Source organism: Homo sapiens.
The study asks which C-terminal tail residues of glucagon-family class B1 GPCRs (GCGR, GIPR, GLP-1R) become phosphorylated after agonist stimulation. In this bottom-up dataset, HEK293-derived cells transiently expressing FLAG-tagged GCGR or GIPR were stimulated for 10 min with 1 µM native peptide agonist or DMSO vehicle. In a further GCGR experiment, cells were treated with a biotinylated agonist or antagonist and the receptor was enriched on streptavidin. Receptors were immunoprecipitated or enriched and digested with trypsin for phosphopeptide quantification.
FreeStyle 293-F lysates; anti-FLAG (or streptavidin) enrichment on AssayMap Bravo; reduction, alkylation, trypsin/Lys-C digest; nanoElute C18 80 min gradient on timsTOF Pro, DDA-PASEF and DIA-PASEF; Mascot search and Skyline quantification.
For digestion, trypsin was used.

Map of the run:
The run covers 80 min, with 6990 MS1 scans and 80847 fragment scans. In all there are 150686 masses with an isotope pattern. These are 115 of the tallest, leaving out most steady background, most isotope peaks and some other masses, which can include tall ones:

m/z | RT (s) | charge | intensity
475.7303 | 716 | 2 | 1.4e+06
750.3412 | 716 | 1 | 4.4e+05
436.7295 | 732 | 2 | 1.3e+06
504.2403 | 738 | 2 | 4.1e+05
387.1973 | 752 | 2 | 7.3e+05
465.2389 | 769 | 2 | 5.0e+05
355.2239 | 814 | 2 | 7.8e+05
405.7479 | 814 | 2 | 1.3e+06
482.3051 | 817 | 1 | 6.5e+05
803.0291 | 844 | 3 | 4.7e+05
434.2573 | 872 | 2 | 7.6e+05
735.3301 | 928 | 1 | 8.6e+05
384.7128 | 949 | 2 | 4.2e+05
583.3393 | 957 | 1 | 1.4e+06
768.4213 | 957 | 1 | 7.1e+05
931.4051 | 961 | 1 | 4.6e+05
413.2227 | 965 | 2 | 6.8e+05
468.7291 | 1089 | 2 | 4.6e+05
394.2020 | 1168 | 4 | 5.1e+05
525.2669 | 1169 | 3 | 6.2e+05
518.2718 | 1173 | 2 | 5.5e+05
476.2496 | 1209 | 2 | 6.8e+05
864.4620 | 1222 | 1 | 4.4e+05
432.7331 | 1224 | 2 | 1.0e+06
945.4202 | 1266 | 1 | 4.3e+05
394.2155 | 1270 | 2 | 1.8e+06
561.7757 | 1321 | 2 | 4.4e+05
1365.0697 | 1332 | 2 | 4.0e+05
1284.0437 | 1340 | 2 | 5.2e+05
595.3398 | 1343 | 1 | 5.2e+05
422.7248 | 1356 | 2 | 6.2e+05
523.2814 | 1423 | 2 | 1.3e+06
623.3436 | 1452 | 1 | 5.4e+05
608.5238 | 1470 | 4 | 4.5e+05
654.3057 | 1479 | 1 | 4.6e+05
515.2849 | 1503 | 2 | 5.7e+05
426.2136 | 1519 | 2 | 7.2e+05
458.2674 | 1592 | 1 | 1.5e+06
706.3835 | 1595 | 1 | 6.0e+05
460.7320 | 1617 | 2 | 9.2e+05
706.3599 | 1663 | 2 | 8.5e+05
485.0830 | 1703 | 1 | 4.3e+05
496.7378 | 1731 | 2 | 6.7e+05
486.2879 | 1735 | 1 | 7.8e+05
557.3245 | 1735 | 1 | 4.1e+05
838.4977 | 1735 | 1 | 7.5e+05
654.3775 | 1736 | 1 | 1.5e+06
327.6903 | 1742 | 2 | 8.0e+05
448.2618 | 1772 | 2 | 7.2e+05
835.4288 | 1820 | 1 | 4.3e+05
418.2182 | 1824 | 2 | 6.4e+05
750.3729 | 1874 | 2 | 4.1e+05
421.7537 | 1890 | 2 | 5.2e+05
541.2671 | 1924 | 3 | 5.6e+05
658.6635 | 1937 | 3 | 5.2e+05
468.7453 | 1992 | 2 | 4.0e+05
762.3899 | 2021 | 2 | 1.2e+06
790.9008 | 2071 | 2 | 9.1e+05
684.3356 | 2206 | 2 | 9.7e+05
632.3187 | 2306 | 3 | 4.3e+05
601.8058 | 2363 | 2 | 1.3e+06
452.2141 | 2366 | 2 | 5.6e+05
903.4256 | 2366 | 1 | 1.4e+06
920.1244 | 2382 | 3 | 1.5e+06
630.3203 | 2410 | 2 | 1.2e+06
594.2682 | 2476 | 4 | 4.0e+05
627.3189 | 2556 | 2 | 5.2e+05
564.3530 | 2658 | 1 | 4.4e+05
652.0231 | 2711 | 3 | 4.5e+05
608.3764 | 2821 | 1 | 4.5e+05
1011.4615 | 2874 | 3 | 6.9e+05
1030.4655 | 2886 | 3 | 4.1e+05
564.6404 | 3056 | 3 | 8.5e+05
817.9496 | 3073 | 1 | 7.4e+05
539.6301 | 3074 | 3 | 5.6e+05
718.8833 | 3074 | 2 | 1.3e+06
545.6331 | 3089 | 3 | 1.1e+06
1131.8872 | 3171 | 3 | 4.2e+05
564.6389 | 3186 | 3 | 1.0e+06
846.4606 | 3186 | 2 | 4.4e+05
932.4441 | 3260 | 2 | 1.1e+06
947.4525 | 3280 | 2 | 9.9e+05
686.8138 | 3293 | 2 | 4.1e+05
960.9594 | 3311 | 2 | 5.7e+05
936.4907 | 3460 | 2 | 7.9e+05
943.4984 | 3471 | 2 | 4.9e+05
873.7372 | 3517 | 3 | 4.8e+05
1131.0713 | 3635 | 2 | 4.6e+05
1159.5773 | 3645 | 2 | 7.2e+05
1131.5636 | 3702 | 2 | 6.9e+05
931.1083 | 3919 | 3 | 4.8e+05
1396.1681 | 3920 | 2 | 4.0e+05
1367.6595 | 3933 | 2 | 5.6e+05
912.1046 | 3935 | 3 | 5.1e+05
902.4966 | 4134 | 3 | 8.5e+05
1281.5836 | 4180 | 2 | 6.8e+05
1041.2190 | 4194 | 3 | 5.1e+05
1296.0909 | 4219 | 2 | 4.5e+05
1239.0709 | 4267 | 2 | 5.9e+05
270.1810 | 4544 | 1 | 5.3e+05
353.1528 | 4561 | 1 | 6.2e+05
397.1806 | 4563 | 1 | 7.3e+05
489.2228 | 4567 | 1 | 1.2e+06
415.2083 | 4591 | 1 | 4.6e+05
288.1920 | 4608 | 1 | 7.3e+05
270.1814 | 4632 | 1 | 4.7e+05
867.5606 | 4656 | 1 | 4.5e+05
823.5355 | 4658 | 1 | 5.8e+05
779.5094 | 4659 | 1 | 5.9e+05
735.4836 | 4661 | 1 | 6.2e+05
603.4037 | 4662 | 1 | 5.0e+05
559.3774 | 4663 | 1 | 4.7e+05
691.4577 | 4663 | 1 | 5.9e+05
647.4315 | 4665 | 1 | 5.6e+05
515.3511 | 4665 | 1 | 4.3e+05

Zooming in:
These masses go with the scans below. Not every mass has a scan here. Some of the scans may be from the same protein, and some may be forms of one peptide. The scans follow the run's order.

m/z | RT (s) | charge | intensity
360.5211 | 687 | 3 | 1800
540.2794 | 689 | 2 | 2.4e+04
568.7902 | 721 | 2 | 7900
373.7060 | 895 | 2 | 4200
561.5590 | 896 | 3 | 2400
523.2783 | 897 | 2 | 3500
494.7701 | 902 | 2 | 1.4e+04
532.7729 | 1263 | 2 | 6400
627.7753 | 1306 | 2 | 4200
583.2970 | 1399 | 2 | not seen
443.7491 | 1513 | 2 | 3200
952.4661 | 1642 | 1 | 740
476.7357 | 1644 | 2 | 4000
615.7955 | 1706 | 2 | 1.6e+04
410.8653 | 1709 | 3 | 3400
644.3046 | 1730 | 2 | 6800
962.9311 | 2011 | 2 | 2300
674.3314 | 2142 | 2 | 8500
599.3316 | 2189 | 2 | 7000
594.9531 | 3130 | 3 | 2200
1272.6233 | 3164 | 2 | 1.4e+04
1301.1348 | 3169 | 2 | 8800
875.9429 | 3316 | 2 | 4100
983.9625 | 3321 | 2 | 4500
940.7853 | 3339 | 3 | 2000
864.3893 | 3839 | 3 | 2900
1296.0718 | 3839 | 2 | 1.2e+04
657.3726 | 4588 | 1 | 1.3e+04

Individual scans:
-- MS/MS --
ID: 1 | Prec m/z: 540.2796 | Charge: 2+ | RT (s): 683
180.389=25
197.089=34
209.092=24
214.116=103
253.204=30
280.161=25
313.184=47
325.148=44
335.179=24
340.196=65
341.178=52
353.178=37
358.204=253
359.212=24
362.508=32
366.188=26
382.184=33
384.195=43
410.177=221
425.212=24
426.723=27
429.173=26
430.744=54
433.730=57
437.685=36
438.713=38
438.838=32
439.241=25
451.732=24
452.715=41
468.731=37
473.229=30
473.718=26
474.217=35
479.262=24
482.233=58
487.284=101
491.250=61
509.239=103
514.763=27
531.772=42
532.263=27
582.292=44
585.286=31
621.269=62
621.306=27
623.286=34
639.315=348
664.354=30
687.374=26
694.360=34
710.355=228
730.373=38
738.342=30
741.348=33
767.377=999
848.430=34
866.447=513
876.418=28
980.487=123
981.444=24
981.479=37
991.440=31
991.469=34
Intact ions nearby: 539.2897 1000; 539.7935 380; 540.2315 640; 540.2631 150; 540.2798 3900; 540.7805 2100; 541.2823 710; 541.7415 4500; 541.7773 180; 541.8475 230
Peaks accounted for:
- 358.20: y3 +PNK
- 582.29: y5 +SH
- 639.32: y6 +G
- 710.36: y7 +A
- 767.38: y8 +G
- 384.20: y8++
- 866.45: y9 +V
- 433.73: y9++
- 980.49: y10 +N
- 214.12: b2 +VN
- 313.18: b3 +V
- 340.20: y3-H2O
- 341.18: y3-NH3
- 621.31: y6-H2O
- 848.43: y9-H2O
- 425.21: y9-NH3++
- 482.23: y10-NH3++
- 197.09: b2-NH3
- 353.18: b4-NH3
- 531.77: precursor-NH3++
Sequence: VNVGAGSHPNK 0.99

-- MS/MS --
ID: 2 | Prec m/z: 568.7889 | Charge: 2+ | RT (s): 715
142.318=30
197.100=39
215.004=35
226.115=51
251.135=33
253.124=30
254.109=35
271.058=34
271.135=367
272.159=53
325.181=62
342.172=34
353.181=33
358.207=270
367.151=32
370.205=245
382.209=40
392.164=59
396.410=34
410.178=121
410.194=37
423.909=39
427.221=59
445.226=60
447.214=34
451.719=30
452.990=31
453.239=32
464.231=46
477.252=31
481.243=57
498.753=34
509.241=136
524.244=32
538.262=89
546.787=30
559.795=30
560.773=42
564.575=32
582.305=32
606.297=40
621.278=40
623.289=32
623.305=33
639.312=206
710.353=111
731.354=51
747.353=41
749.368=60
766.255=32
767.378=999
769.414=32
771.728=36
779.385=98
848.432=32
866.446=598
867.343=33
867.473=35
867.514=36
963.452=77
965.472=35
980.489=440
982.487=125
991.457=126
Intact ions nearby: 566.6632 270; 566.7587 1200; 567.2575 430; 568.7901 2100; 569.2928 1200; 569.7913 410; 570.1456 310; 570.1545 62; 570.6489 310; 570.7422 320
Compared with scan 1, the neutral mass is about 57.02 Da heavier. Shared peaks include that scan's y3, y5, y6, y7, y8, y9 and y10. Shifted by that mass: scan 1's b2 to 271.14, b3 to 370.21.
Peaks accounted for:
- 358.21: y3 +PNK
- 582.31: y5 +SH
- 639.31: y6 +G
- 710.35: y7 +A
- 767.38: y8 +G
- 866.45: y9 +V
- 980.49: y10 +N
- 271.14: b2 +[+57.0215]-VN
- 370.21: b3 +V
- 779.39: b8
- 477.25: y4-H2O
- 749.37: y8-H2O
- 848.43: y9-H2O
- 963.45: y10-NH3
- 254.11: b2-NH3
- 353.18: b3-NH3
- 481.24: b5-NH3
- 538.26: b6-NH3
- 559.80: precursor-H2O++
Sequence: [+57.0215]-VNVGAGSHPNK 0.65

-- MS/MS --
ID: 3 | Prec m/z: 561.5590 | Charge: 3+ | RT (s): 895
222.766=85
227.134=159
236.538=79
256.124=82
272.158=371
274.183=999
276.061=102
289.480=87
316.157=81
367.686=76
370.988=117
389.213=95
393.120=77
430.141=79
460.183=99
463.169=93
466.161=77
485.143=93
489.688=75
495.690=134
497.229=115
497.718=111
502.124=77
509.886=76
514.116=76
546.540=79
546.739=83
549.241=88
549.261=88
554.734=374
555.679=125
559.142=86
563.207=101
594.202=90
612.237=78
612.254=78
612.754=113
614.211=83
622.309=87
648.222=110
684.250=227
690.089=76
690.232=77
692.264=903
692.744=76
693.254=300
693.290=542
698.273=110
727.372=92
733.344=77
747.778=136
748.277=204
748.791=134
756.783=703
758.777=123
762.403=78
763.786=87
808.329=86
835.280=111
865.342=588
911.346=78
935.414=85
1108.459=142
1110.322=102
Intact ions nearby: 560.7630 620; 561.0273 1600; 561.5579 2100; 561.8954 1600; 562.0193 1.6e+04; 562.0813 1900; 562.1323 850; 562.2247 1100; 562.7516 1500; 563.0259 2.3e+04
Peaks accounted for:
- 274.18: y2 +VR
- 389.21: y3 +D
- 549.24: y4 +C[+57.0215]
- 693.29: y6 +GS
- 808.33: y7 +D
- 865.34: y8 +G
- 497.23: y9++ +K
- 1108.46: y10 +D
- 554.73: y10++
- 612.25: y11++ +D
- 692.26: y12++ +C[+57.0215]
- 756.78: y13++ +E
- 460.18: b3 +[+57.0215]-IEC[+57.0215]
- 690.23: b5 +DD
- 495.69: b8++ +KGD
- 747.78: y13-H2O++
- 748.28: y13-NH3++
- 272.16: a2
- 276.06: internal C[+57.0215]D
- 612.75: y11++ 13C
Sequence: [+57.0215]-IEC[+57.0215]DDKGDGSC[+57.0215]DVR 0.85

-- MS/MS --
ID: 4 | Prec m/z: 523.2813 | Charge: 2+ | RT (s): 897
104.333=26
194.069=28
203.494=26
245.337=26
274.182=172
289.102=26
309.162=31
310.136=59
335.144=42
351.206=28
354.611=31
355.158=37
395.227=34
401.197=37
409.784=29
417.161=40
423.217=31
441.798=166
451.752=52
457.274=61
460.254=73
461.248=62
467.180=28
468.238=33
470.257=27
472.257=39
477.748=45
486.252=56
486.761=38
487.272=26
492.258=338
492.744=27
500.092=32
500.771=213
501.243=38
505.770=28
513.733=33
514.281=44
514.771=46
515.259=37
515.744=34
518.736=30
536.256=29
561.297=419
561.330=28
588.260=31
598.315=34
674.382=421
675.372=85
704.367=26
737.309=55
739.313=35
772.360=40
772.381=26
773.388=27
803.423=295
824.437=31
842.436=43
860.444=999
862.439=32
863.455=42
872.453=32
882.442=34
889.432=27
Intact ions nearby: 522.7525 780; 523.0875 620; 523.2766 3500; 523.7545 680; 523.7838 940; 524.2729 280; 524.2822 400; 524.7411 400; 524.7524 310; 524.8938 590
Peaks accounted for:
- 460.25: y4
- 561.30: y5 +T
- 674.38: y6 +I
- 803.42: y7 +E
- 860.44: y8 +G
- 772.38: b7
- 842.44: y8-H2O
- 355.16: b3-NH3
- 514.28: precursor-H2O++
- 514.77: precursor-NH3++
Sequence: [+57.0215]-KGEITGEVR 0.45; else [+57.0215]-KGELTGEVR 0.45
Leucine and isoleucine cannot be told apart here.

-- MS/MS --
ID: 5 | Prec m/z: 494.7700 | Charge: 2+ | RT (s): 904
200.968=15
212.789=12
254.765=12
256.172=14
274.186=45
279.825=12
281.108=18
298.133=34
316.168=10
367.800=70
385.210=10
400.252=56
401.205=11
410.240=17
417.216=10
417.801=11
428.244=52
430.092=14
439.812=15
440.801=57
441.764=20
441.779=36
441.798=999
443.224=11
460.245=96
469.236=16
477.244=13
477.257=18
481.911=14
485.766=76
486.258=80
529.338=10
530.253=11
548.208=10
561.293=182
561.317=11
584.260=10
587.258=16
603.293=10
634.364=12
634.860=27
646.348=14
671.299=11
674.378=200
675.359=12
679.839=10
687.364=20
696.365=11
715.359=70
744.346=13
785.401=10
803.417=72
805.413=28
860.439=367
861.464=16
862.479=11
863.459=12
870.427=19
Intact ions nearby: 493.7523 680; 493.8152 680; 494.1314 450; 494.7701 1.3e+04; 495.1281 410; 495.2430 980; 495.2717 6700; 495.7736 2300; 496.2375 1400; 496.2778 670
Peaks accounted for:
- 274.19: y2 +VR
- 460.25: y4 +GE
- 561.29: y5 +T
- 674.38: y6 +I
- 803.42: y7 +E
- 860.44: y8 +G
- 428.24: b4
- 715.36: b7 +TGE
- 256.17: y2-H2O
- 385.21: y3-H2O
- 443.22: y4-NH3
- 785.40: y7-H2O
- 298.13: b3-NH3
- 410.24: b4-H2O
- 400.25: a4
- 687.36: a7
- 485.77: precursor-H2O++
- 486.26: precursor-NH3++
Sequence: KGEITGEVR 0.50; else KGELTGEVR 0.50
Leucine and isoleucine cannot be told apart here.

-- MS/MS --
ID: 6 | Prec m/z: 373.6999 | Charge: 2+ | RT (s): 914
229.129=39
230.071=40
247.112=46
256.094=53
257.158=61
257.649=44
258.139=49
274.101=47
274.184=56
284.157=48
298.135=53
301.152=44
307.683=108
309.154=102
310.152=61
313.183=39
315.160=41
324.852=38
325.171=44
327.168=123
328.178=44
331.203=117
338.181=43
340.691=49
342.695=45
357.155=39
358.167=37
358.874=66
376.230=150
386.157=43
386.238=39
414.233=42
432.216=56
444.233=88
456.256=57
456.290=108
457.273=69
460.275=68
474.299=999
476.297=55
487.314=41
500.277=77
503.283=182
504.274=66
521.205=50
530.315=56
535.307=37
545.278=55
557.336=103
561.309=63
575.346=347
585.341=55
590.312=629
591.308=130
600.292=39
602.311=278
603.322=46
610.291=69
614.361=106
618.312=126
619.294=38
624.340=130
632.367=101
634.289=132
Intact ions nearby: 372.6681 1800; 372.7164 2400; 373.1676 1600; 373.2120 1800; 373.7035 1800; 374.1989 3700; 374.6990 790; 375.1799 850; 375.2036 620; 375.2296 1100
Peaks accounted for:
- 503.28: y5
- 590.31: y6 +S
- 301.15: b3 +[+57.0215]-VSG
- 414.23: b4 +L
- 600.29: b6 +GE
- 386.24: a4
Sequence: [+57.0215]-VSGLGEK 0.40

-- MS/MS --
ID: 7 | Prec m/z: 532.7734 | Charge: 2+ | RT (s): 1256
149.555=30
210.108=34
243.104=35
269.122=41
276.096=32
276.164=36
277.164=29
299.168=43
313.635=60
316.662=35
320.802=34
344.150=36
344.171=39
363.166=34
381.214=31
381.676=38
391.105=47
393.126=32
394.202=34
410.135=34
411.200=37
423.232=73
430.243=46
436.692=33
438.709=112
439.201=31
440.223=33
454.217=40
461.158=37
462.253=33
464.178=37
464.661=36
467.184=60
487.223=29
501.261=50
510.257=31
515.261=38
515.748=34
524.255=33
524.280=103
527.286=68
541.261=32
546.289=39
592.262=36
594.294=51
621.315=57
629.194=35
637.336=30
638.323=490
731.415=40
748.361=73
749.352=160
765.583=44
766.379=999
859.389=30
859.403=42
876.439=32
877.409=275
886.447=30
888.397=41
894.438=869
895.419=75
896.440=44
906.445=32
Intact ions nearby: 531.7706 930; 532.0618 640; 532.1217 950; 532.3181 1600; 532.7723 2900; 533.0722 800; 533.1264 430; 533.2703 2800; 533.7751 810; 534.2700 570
Peaks accounted for:
- 276.16: y2 +TR
- 423.23: y3 +F
- 524.28: y4 +T
- 638.32: y5 +N
- 766.38: y6 +Q
- 894.44: y7 +Q
- 299.17: b2 +[+57.0215]-IQ
- 749.35: y6-NH3
- 877.41: y7-NH3
- 363.17: internal NTF
Sequence: [+57.0215]-IQQNTFTR 0.85

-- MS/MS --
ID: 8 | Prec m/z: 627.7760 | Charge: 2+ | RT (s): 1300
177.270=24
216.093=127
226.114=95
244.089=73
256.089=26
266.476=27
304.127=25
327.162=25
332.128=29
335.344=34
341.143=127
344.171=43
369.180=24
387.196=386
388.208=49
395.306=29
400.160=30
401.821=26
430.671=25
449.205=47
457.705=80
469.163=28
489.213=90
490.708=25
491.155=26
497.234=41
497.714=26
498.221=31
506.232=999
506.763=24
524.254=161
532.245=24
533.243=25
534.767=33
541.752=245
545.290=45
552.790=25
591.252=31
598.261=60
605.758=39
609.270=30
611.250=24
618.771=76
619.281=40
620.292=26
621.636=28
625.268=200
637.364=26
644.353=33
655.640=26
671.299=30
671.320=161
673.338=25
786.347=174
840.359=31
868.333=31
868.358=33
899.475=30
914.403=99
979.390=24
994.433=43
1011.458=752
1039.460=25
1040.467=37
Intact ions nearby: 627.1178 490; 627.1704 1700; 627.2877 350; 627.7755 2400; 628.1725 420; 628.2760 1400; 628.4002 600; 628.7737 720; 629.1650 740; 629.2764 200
Peaks accounted for:
- 387.20: y3 +PDR
- 524.25: y4 +H
- 671.32: y5 +F
- 786.35: y6 +D
- 914.40: y7 +Q
- 457.71: y7++
- 1011.46: y8 +P
- 506.23: y8++
- 541.75: y9++ +A
- 244.09: b2 +[+57.0215]-DA
- 341.14: b3 +P
- 868.36: b7
- 327.16: y5-H2O++
- 994.43: y8-NH3
- 497.71: y8-NH3++
- 216.09: a2
- 840.36: a7
- 618.77: precursor-H2O++
- 400.16: internal DFH
- 625.27: internal PQDFH
Sequence: [+57.0215]-DAPQDFHPDR 0.85

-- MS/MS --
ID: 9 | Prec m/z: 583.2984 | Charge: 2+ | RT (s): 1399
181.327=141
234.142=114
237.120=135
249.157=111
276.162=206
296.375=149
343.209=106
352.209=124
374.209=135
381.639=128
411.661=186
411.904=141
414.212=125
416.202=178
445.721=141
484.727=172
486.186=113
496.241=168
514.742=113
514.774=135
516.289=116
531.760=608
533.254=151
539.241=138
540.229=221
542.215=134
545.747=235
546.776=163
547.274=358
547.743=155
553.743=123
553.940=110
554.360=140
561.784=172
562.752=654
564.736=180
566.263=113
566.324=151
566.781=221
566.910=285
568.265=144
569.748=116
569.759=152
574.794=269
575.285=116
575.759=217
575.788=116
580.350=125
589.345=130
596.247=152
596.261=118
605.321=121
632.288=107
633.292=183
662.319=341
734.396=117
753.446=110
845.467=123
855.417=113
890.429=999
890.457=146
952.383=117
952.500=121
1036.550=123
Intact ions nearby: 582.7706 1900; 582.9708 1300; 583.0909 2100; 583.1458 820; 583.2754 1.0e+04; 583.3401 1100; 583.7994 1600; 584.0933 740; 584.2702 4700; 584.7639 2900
Peaks accounted for: nothing assigned
Sequence: unassigned

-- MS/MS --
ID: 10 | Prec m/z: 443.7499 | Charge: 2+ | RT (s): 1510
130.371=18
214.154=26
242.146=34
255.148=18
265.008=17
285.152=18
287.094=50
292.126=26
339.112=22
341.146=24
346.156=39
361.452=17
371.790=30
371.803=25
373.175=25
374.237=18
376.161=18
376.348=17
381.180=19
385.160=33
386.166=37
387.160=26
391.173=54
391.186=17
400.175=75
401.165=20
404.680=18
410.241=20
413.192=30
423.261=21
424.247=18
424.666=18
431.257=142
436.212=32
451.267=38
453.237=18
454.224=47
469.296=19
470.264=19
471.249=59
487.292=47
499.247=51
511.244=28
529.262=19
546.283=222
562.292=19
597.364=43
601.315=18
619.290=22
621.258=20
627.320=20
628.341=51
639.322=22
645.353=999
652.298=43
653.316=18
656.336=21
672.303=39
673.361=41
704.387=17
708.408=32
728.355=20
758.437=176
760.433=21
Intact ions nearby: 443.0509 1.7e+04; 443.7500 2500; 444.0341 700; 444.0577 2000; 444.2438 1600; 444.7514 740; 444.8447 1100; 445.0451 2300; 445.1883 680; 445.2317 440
Peaks accounted for:
- 374.24: y3 +NLK
- 431.26: y4 +G
- 546.28: y5 +D
- 645.35: y6 +V
- 758.44: y7 +I
- 242.15: b2 +[+57.0215]-AI
- 529.26: y5-NH3
- 214.15: a2
- 285.15: internal GNL
- 287.09: internal DGN
- 386.17: internal VDGN
Sequence: [+57.0215]-AIVDGNLK 0.85

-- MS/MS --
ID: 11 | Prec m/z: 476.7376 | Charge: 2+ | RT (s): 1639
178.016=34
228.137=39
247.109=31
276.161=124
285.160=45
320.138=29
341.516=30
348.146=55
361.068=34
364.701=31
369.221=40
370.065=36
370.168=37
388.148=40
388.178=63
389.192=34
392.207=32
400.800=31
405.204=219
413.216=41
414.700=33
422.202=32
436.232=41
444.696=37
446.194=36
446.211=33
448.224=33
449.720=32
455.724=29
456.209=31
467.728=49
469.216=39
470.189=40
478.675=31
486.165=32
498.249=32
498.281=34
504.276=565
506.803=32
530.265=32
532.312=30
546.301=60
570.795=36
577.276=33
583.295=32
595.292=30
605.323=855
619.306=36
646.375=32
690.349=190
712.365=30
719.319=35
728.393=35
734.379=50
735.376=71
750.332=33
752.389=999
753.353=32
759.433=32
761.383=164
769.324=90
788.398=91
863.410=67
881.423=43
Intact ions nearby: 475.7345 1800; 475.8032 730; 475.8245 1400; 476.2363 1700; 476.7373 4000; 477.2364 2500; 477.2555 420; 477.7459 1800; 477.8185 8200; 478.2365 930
Peaks accounted for:
- 276.16: y2 +TR
- 405.20: y3 +E
- 504.28: y4 +V
- 605.32: y5 +T
- 752.39: y6 +F
- 881.42: y7 +E
- 348.15: b3 +AEF
- 388.18: y3-NH3
- 734.38: y6-H2O
- 735.38: y6-NH3
- 863.41: y7-H2O
- 530.27: b5-H2O
- 467.73: precursor-H2O++
Sequence: AEFTVETR 0.99

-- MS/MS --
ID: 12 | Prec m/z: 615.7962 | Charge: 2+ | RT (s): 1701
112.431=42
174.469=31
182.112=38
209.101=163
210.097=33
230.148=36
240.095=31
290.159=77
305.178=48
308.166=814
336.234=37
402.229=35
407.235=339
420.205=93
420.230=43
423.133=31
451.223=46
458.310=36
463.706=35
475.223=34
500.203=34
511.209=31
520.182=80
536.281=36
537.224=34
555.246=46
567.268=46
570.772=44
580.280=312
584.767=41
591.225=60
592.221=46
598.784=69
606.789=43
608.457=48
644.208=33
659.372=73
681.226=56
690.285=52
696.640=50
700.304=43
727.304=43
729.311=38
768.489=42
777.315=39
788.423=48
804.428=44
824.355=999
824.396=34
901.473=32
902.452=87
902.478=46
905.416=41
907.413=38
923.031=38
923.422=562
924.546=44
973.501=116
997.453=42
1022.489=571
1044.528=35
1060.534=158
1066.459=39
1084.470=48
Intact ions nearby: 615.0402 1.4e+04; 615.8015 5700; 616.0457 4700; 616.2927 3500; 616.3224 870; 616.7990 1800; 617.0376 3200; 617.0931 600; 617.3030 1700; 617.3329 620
Peaks accounted for:
- 305.18: y3 +ASK
- 420.21: y4 +D
- 567.27: y5 +F
- 727.30: y6 +C[+57.0215]
- 824.36: y7 +P
- 923.42: y8 +V
- 1022.49: y9 +V
- 580.28: y10++ +H
- 209.10: b2 +AH
- 308.17: b3 +V
- 407.24: b4 +V
- 463.71: b8++
- 997.45: b9 +A
- 1084.47: b10 +S
- 905.42: y8-H2O
- 290.16: b3-H2O
- 1066.46: b10-H2O
- 606.79: precursor-H2O++
- 520.18: internal PC[+57.0215]FD
Sequence: AHVVPC[+57.0215]FDASK 0.99

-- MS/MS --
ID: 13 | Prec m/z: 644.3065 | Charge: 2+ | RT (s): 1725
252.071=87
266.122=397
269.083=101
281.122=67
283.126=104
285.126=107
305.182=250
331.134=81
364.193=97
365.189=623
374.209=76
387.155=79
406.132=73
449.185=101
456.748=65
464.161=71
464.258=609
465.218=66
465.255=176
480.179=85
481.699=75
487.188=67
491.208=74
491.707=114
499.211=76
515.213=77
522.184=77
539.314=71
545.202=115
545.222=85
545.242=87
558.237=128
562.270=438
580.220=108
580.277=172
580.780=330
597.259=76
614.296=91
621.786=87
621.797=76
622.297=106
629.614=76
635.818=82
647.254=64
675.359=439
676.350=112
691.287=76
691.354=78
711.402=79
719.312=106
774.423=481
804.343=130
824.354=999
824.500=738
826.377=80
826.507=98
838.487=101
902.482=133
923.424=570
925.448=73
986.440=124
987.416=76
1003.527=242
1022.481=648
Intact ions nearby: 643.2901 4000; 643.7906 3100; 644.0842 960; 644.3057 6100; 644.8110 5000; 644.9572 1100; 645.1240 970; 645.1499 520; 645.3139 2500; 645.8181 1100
Compared with scan 12, this peptide measures about 57.02 Da heavier. The peaks in common include scan 12's y3, y7, y8, y9 and y10++. Moved by the same mass: scan 12's b2 to 266.12, b3 to 365.19, b4 to 464.26.
Peaks accounted for:
- 305.18: y3 +ASK
- 824.35: y7
- 923.42: y8 +V
- 1022.48: y9 +V
- 580.28: y10++ +H
- 266.12: b2 +[+57.0215]-AH
- 365.19: b3 +V
- 464.26: b4 +V
Sequence: [+57.0215]-AHVVPC[+57.0215]FDASK 0.90

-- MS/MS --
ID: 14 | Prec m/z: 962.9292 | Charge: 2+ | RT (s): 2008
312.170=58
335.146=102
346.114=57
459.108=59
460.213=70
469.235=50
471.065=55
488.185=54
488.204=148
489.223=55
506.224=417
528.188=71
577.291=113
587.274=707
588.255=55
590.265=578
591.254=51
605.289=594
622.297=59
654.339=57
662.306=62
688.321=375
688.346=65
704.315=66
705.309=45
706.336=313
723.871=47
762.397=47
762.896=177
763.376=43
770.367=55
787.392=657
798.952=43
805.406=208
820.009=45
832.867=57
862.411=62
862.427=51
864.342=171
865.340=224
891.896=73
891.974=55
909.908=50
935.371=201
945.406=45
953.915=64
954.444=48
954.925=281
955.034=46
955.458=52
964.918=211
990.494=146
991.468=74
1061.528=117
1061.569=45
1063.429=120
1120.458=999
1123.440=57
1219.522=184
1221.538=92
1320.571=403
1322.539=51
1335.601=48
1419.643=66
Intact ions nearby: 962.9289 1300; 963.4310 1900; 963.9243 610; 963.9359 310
Peaks accounted for:
- 335.15: y2 +C[+57.0215]R
- 590.27: y5 +PSA
- 704.32: y6 +N
- 864.34: y7 +C[+57.0215]
- 935.37: y8 +A
- 1063.43: y9 +Q
- 1120.46: y10 +G
- 1219.52: y11 +V
- 1320.57: y12 +T
- 1419.64: y13 +V
- 506.22: b4
- 605.29: b5 +V
- 706.34: b6 +T
- 805.41: b7 +V
- 862.43: b8 +G
- 990.49: b9 +Q
- 1061.53: b10 +A
- 1221.54: b11 +C[+57.0215]
- 1335.60: b12 +N
- 587.27: b5-H2O
- 688.32: b6-H2O
- 787.39: b7-H2O
- 953.92: precursor-H2O++
- 346.11: internal AC[+57.0215]N
Sequence: [+57.0215]-SPYTVTVGQAC[+57.0215]NPSAC[+57.0215]R 0.70

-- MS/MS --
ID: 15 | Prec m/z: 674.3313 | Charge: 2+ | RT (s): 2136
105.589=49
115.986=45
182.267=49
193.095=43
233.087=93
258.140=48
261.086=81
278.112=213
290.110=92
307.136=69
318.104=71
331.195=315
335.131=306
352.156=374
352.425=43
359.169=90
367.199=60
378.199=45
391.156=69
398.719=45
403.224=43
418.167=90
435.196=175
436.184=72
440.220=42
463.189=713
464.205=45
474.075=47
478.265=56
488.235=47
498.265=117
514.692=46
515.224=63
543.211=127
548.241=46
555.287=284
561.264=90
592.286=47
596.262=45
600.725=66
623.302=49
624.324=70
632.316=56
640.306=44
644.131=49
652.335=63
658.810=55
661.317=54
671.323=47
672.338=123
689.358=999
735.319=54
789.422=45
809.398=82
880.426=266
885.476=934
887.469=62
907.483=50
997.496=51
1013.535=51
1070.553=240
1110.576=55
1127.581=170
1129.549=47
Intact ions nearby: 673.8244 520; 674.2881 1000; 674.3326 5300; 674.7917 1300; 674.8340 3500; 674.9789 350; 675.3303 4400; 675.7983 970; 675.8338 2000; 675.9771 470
Peaks accounted for:
- 331.20: y3 +PSK
- 478.27: y4 +F
- 689.36: y6 +PN
- 885.48: y8 +PV
- 1013.54: y9 +Q
- 1070.55: y10 +G
- 1127.58: y11 +G
- 278.11: b2 +[+57.0215]-YG
- 335.13: b3 +G
- 463.19: b4 +Q
- 672.34: y6-NH3
- 498.27: y9-H2O++
- 555.29: y11-H2O++
- 543.21: b5-NH3
- 193.10: a1
- 307.14: a3
- 435.20: a4
- 359.17: internal PNF
Sequence: [+57.0215]-YGGQPVPNFPSK 0.90

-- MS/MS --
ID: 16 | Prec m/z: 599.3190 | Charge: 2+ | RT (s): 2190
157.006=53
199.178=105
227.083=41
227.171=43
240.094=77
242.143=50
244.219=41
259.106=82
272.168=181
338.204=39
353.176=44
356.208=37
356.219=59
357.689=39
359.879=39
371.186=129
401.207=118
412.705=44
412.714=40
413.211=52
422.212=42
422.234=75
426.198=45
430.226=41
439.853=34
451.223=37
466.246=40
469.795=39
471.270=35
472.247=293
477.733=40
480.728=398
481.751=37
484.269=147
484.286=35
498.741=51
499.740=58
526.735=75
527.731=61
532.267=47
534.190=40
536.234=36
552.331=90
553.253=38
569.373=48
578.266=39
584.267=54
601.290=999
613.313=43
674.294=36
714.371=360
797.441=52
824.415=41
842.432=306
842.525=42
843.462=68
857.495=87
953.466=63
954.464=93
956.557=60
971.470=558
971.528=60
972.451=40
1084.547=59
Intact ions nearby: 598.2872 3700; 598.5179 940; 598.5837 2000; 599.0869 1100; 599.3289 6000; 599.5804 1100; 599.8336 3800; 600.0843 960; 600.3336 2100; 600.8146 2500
Peaks accounted for:
- 272.17: y2 +PR
- 401.21: y3 +E
- 472.25: y4 +A
- 601.29: y5 +E
- 714.37: y6 +I
- 357.69: y6++
- 842.43: y7 +Q
- 971.47: y8 +E
- 1084.55: y9 +L
- 227.17: b2 +LL
- 356.22: b3 +E
- 484.27: b4 +Q
- 797.44: b7 +IEA
- 584.27: y5-NH3
- 824.42: y7-H2O
- 412.71: y7-H2O++
- 413.21: y7-NH3++
- 953.47: y8-H2O
- 954.46: y8-NH3
- 477.73: y8-NH3++
- 338.20: b3-H2O
- 199.18: a2
- 353.18: internal LEQ-H2O
- 371.19: internal LEQ
Sequence: LLEQIEAEPR 0.99

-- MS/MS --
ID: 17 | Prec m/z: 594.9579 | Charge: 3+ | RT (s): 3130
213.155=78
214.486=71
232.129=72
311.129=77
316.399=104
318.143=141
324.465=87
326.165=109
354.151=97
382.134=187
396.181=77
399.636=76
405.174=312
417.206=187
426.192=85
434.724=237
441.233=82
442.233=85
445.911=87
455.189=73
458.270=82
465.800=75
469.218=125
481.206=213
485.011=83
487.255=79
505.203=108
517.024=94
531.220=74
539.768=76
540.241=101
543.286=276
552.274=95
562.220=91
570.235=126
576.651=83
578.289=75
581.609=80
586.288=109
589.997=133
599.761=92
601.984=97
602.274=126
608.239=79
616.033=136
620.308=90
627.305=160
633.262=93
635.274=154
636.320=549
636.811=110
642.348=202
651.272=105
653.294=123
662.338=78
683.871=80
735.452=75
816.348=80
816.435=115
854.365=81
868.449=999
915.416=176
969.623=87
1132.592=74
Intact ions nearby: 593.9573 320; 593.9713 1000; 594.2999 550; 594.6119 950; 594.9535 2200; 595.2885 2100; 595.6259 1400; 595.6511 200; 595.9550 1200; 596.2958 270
Peaks accounted for:
- 442.23: y4
- 543.29: y5 +T
- 642.35: y6 +V
- 868.45: y8 +PE
- 434.72: y8++
- 653.29: b5
- 816.35: b6 +Y
- 915.42: b7 +V
- 318.14: b3-H2O
- 417.21: b4-H2O
- 635.27: b5-H2O
- 326.17: internal VPE
- 405.17: internal SVW[+31.9898]
- 481.21: internal VW[+31.9898]Y
Sequence: TFSVW[+31.9898]YVPEVTGTHK 0.40

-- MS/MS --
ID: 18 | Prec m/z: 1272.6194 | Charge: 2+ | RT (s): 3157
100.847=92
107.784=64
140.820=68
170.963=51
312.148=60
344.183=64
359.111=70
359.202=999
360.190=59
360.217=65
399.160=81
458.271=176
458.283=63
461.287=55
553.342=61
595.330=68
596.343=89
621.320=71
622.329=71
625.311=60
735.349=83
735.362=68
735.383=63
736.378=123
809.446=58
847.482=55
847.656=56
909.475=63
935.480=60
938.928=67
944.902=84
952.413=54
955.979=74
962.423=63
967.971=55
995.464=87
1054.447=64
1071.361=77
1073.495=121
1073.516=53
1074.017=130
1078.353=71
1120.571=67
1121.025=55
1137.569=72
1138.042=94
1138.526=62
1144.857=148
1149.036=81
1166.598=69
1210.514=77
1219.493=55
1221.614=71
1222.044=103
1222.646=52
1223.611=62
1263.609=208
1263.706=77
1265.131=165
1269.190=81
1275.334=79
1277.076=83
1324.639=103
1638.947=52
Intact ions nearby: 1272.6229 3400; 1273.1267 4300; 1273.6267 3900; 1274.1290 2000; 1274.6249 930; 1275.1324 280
Peaks accounted for:
- 359.20: y3 +PSR
- 458.27: y4 +V
- 621.32: y5 +Y
- 735.38: y6 +N
- 935.48: y8 +TV
- 1221.61: y11 +GTQ
- 1073.52: y20++
- 1138.04: y21++ +E
- 595.33: b6
- 809.45: b8 +DV
- 1137.57: b11 +VDN
- 1263.61: precursor-H2O++
- 360.19: internal YVP
- 625.31: internal PVDVVD
- 1074.02: y20++ 13C
Sequence: GLVEPVDVVDNADGTQTVNYVPSR 0.90

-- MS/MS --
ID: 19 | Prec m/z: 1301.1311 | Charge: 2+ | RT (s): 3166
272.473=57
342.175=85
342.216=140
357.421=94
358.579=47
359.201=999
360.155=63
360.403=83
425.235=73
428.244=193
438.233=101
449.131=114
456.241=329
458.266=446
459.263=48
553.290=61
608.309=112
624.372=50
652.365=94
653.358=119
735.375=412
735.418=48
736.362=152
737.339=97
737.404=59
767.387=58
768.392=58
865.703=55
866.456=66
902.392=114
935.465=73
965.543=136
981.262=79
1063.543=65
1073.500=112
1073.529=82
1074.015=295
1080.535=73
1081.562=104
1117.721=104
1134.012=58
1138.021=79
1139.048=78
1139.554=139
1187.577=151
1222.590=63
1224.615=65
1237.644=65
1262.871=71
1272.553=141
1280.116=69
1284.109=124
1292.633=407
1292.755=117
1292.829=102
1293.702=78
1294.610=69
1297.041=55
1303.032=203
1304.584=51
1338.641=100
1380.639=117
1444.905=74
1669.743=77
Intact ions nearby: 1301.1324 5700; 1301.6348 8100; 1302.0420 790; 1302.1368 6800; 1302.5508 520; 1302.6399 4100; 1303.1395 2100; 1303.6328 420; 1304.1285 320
Against scan 18, the neutral mass is about 57.02 Da heavier. Recurring here: scan 18's y3, y4, y6, y20++ and y21++. Moved by the same mass: that scan's b6 to 652.37, b8 to 866.46.
Peaks accounted for:
- 359.20: y3 +PSR
- 458.27: y4 +V
- 735.38: y6 +NY
- 1063.54: y9 +QTV
- 1073.53: y20++
- 1138.02: y21++ +E
- 1187.58: y22++ +V
- 456.24: b4
- 553.29: b5 +P
- 652.37: b6 +V
- 767.39: b7 +D
- 866.46: b8 +V
- 965.54: b9 +V
- 1080.54: b10 +D
- 1380.64: b13 +NAD
- 342.18: y3-NH3
- 438.23: b4-H2O
- 428.24: a4
- 1292.63: precursor-NH3++
- 425.24: internal VEPV
- 768.39: b7 13C
Sequence: [+57.0215]-GLVEPVDVVDNADGTQTVNYVPSR 0.65

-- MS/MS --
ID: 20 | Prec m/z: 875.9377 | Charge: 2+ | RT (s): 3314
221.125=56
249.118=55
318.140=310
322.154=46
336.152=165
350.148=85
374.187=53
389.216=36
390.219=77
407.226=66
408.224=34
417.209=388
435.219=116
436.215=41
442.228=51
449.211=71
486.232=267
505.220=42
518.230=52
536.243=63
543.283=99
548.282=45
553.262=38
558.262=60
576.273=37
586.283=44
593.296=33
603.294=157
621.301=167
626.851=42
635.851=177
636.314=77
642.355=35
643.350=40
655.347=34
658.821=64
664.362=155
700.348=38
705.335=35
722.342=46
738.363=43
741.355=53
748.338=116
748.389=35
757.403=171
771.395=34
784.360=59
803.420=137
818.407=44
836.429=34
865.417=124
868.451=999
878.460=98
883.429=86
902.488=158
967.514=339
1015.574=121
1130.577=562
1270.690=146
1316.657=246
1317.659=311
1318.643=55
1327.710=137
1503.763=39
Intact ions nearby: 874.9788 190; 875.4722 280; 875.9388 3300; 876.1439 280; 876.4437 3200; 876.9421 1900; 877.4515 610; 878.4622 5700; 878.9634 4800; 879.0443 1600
Peaks accounted for:
- 543.28: y5
- 642.36: y6 +V
- 771.40: y7 +E
- 868.45: y8 +P
- 967.51: y9 +V
- 1130.58: y10 +Y
- 1316.66: y11 +W
- 658.82: y11++
- 249.12: b2 +TF
- 336.15: b3 +S
- 435.22: b4 +V
- 621.30: b5 +W
- 784.36: b6 +Y
- 883.43: b7 +V
- 318.14: b3-H2O
- 417.21: b4-H2O
- 603.29: b5-H2O
- 865.42: b7-H2O
- 221.13: a2
- 407.23: a4
- 322.15: internal WY-CO
- 350.15: internal WY
- 536.24: internal SVWY
- 548.28: internal VWYV
- 1317.66: y11 13C
Sequence: TFSVWYVPEVTGTHK 0.99

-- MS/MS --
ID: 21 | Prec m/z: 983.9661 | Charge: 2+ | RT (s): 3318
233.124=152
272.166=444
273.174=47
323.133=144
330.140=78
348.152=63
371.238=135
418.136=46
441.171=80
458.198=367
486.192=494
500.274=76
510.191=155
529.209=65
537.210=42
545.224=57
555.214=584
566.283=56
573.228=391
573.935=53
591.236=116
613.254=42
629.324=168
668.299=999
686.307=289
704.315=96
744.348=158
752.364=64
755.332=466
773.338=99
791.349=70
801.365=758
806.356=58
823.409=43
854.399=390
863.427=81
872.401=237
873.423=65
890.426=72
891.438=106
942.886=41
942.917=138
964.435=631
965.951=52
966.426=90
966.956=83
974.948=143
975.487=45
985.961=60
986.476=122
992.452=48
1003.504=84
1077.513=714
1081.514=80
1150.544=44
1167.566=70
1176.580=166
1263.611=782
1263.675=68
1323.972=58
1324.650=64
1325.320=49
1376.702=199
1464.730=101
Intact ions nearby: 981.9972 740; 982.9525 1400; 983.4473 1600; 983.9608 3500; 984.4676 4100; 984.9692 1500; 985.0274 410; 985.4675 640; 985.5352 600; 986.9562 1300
Peaks accounted for:
- 272.17: y2 +PR
- 371.24: y3 +V
- 500.27: y4 +E
- 629.32: y5 +E
- 744.35: y6 +D
- 801.37: y7 +G
- 964.44: y8 +Y
- 1077.51: y9 +L
- 1176.58: y10 +V
- 1263.61: y11 +S
- 1376.70: y12 +I
- 591.24: b5
- 704.32: b6 +I
- 791.35: b7 +S
- 890.43: b8 +V
- 1003.50: b9 +L
- 323.13: b3-H2O
- 486.19: b4-H2O
- 573.23: b5-H2O
- 686.31: b6-H2O
- 773.34: b7-H2O
- 872.40: b8-H2O
- 974.95: precursor-H2O++
- 330.14: internal PYS-H2O
- 348.15: internal PYS
Sequence: [+57.0215]-EGPYSISVLYGDEEVPR 0.45; else E[+57.0215]GPYSISVLYGDEEVPR 0.15
The site of the modification is ambiguous.

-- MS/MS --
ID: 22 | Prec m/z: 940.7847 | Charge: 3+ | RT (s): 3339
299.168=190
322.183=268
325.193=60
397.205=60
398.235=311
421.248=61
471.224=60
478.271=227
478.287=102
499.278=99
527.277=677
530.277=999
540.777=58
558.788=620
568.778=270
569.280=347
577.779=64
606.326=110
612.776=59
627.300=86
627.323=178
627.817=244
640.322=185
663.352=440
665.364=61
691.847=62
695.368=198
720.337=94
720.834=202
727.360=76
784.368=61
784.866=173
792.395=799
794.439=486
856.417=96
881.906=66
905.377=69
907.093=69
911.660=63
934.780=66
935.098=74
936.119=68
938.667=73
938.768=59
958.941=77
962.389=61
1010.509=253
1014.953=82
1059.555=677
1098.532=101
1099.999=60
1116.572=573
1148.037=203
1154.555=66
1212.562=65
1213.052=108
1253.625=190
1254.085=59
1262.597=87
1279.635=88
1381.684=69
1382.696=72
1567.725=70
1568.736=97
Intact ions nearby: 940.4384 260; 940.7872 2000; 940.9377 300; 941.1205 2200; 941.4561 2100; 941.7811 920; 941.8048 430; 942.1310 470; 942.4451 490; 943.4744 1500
Peaks accounted for:
- 322.18: y2 +FR
- 421.25: y3 +V
- 478.27: y4 +G
- 606.33: y5 +Q
- 663.35: y6 +G
- 792.40: y7 +E
- 1059.56: y10 +PGI
- 530.28: y10++
- 1116.57: y11 +G
- 558.79: y11++
- 1279.64: y12 +Y
- 640.32: y12++
- 720.34: y13++ +C[+57.0215]
- 1567.73: y14 +Q
- 784.37: y14++
- 299.17: b2 +[+57.0215]-LQ
- 398.24: b3 +V
- 527.28: b4 +E
- 695.37: b6 +PA
- 794.44: b7 +V
- 1010.51: b9 +DT
- 1154.56: b11 +SG
- 1253.63: b12 +V
- 1381.68: b13 +Q
- 1262.60: y12-NH3
- 934.78: precursor-H2O+++
- 935.10: precursor-NH3+++
- 397.21: internal VEPA
- 1382.70: b13 13C
- 1568.74: y14 13C
Sequence: [+57.0215]-LQVEPAVDTSGVQC[+57.0215]YGPGIEGQGVFR 0.75

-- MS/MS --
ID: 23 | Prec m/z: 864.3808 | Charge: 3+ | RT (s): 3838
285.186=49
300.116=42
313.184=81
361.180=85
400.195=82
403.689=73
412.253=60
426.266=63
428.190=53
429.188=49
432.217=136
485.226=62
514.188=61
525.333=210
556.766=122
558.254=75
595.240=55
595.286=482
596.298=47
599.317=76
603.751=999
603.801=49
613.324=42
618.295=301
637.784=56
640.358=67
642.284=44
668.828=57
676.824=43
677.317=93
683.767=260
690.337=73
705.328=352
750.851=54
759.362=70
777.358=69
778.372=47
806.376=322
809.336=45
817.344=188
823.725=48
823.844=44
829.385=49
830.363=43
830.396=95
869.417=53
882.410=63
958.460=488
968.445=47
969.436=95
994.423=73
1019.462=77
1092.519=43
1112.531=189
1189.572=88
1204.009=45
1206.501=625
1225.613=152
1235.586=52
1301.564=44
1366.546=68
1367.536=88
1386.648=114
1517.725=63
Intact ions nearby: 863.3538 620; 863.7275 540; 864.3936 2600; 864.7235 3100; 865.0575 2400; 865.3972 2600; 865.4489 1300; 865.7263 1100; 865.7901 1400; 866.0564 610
Peaks accounted for:
- 994.42: y8
- 1206.50: y10 +PD
- 603.75: y10++
- 683.77: y11++ +C[+57.0215]
- 817.34: y14++ +PGL
- 1204.01: y22++
- 313.18: b4
- 426.27: b5 +L
- 525.33: b6 +V
- 640.36: b7 +D
- 958.46: b10 +SC[+57.0215]A
- 1112.53: b12 +PG
- 1225.61: b13 +L
- 595.24: y10-NH3++
- 869.42: b9-H2O
- 428.19: internal PGLC[+57.0215]
- 514.19: internal PDWD
Sequence: ALGALVDSC[+57.0215]APGLC[+57.0215]PDWDSWDASK 0.90

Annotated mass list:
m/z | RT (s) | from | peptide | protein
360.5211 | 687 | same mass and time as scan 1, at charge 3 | VNVGAGSHPNK | FLNA
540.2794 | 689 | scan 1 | VNVGAGSHPNK | FLNA
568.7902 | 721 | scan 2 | [+57.0215]-VNVGAGSHPNK (uncertain) | FLNA, if the peptide is right
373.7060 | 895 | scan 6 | [+57.0215]-VSGLGEK (only a guess) | FLNA, if the peptide is right
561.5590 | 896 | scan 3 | [+57.0215]-IEC[+57.0215]DDKGDGSC[+57.0215]DVR | FLNA (or a close relative)
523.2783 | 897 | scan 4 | [+57.0215]-KGEITGEVR (I or L uncertain) | FLNA (or a close relative)
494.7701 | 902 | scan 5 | KGEITGEVR (I or L uncertain) | FLNA (or a close relative)
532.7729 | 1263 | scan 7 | [+57.0215]-IQQNTFTR | FLNA (or a close relative)
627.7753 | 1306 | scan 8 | [+57.0215]-DAPQDFHPDR | FLNA
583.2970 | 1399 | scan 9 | no label | -
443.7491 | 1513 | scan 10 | [+57.0215]-AIVDGNLK | FLNA (or a close relative)
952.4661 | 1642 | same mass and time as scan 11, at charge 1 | AEFTVETR | FLNA
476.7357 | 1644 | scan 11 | AEFTVETR | FLNA
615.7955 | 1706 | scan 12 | AHVVPC[+57.0215]FDASK | FLNA
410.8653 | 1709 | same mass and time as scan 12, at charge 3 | AHVVPC[+57.0215]FDASK | FLNA
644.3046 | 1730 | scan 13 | [+57.0215]-AHVVPC[+57.0215]FDASK | FLNA
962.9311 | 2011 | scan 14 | [+57.0215]-SPYTVTVGQAC[+57.0215]NPSAC[+57.0215]R (uncertain) | FLNA, if the peptide is right
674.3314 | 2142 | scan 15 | [+57.0215]-YGGQPVPNFPSK | FLNA
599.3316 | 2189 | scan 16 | LLEQIEAEPR | CAND2
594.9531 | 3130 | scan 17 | TFSVW[+31.9898]YVPEVTGTHK (only a guess) | FLNA, if the peptide is right
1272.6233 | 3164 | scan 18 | GLVEPVDVVDNADGTQTVNYVPSR | FLNA
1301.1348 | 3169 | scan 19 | [+57.0215]-GLVEPVDVVDNADGTQTVNYVPSR (uncertain) | FLNA, if the peptide is right
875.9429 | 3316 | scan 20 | TFSVWYVPEVTGTHK | FLNA
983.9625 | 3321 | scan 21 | [+57.0215]-EGPYSISVLYGDEEVPR (only a guess) | FLNA, if the peptide is right
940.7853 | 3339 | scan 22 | [+57.0215]-LQVEPAVDTSGVQC[+57.0215]YGPGIEGQGVFR (uncertain) | FLNA, if the peptide is right
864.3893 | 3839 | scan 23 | ALGALVDSC[+57.0215]APGLC[+57.0215]PDWDSWDASK | FLNA
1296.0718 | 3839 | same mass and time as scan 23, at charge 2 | ALGALVDSC[+57.0215]APGLC[+57.0215]PDWDSWDASK | FLNA
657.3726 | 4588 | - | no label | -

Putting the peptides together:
- Scans 1, 3, 4, 5, 7, 8, 10, 11, 12, 13, 15, 18, 20 and 23: 12 peptides of Filamin-A (FLNA, P21333). These scans cover residues 44-51, 128-135, 197-220, 302-309, 341-355, 621-634, 665-674, 761-771, 1152-1162, 1235-1246, 1492-1515 and 1801-1809 of its 2647 residues. 4 of the peptides could also come from a close relative. Scans 2, 6, 14, 17, 19, 21 and 22 may belong here too.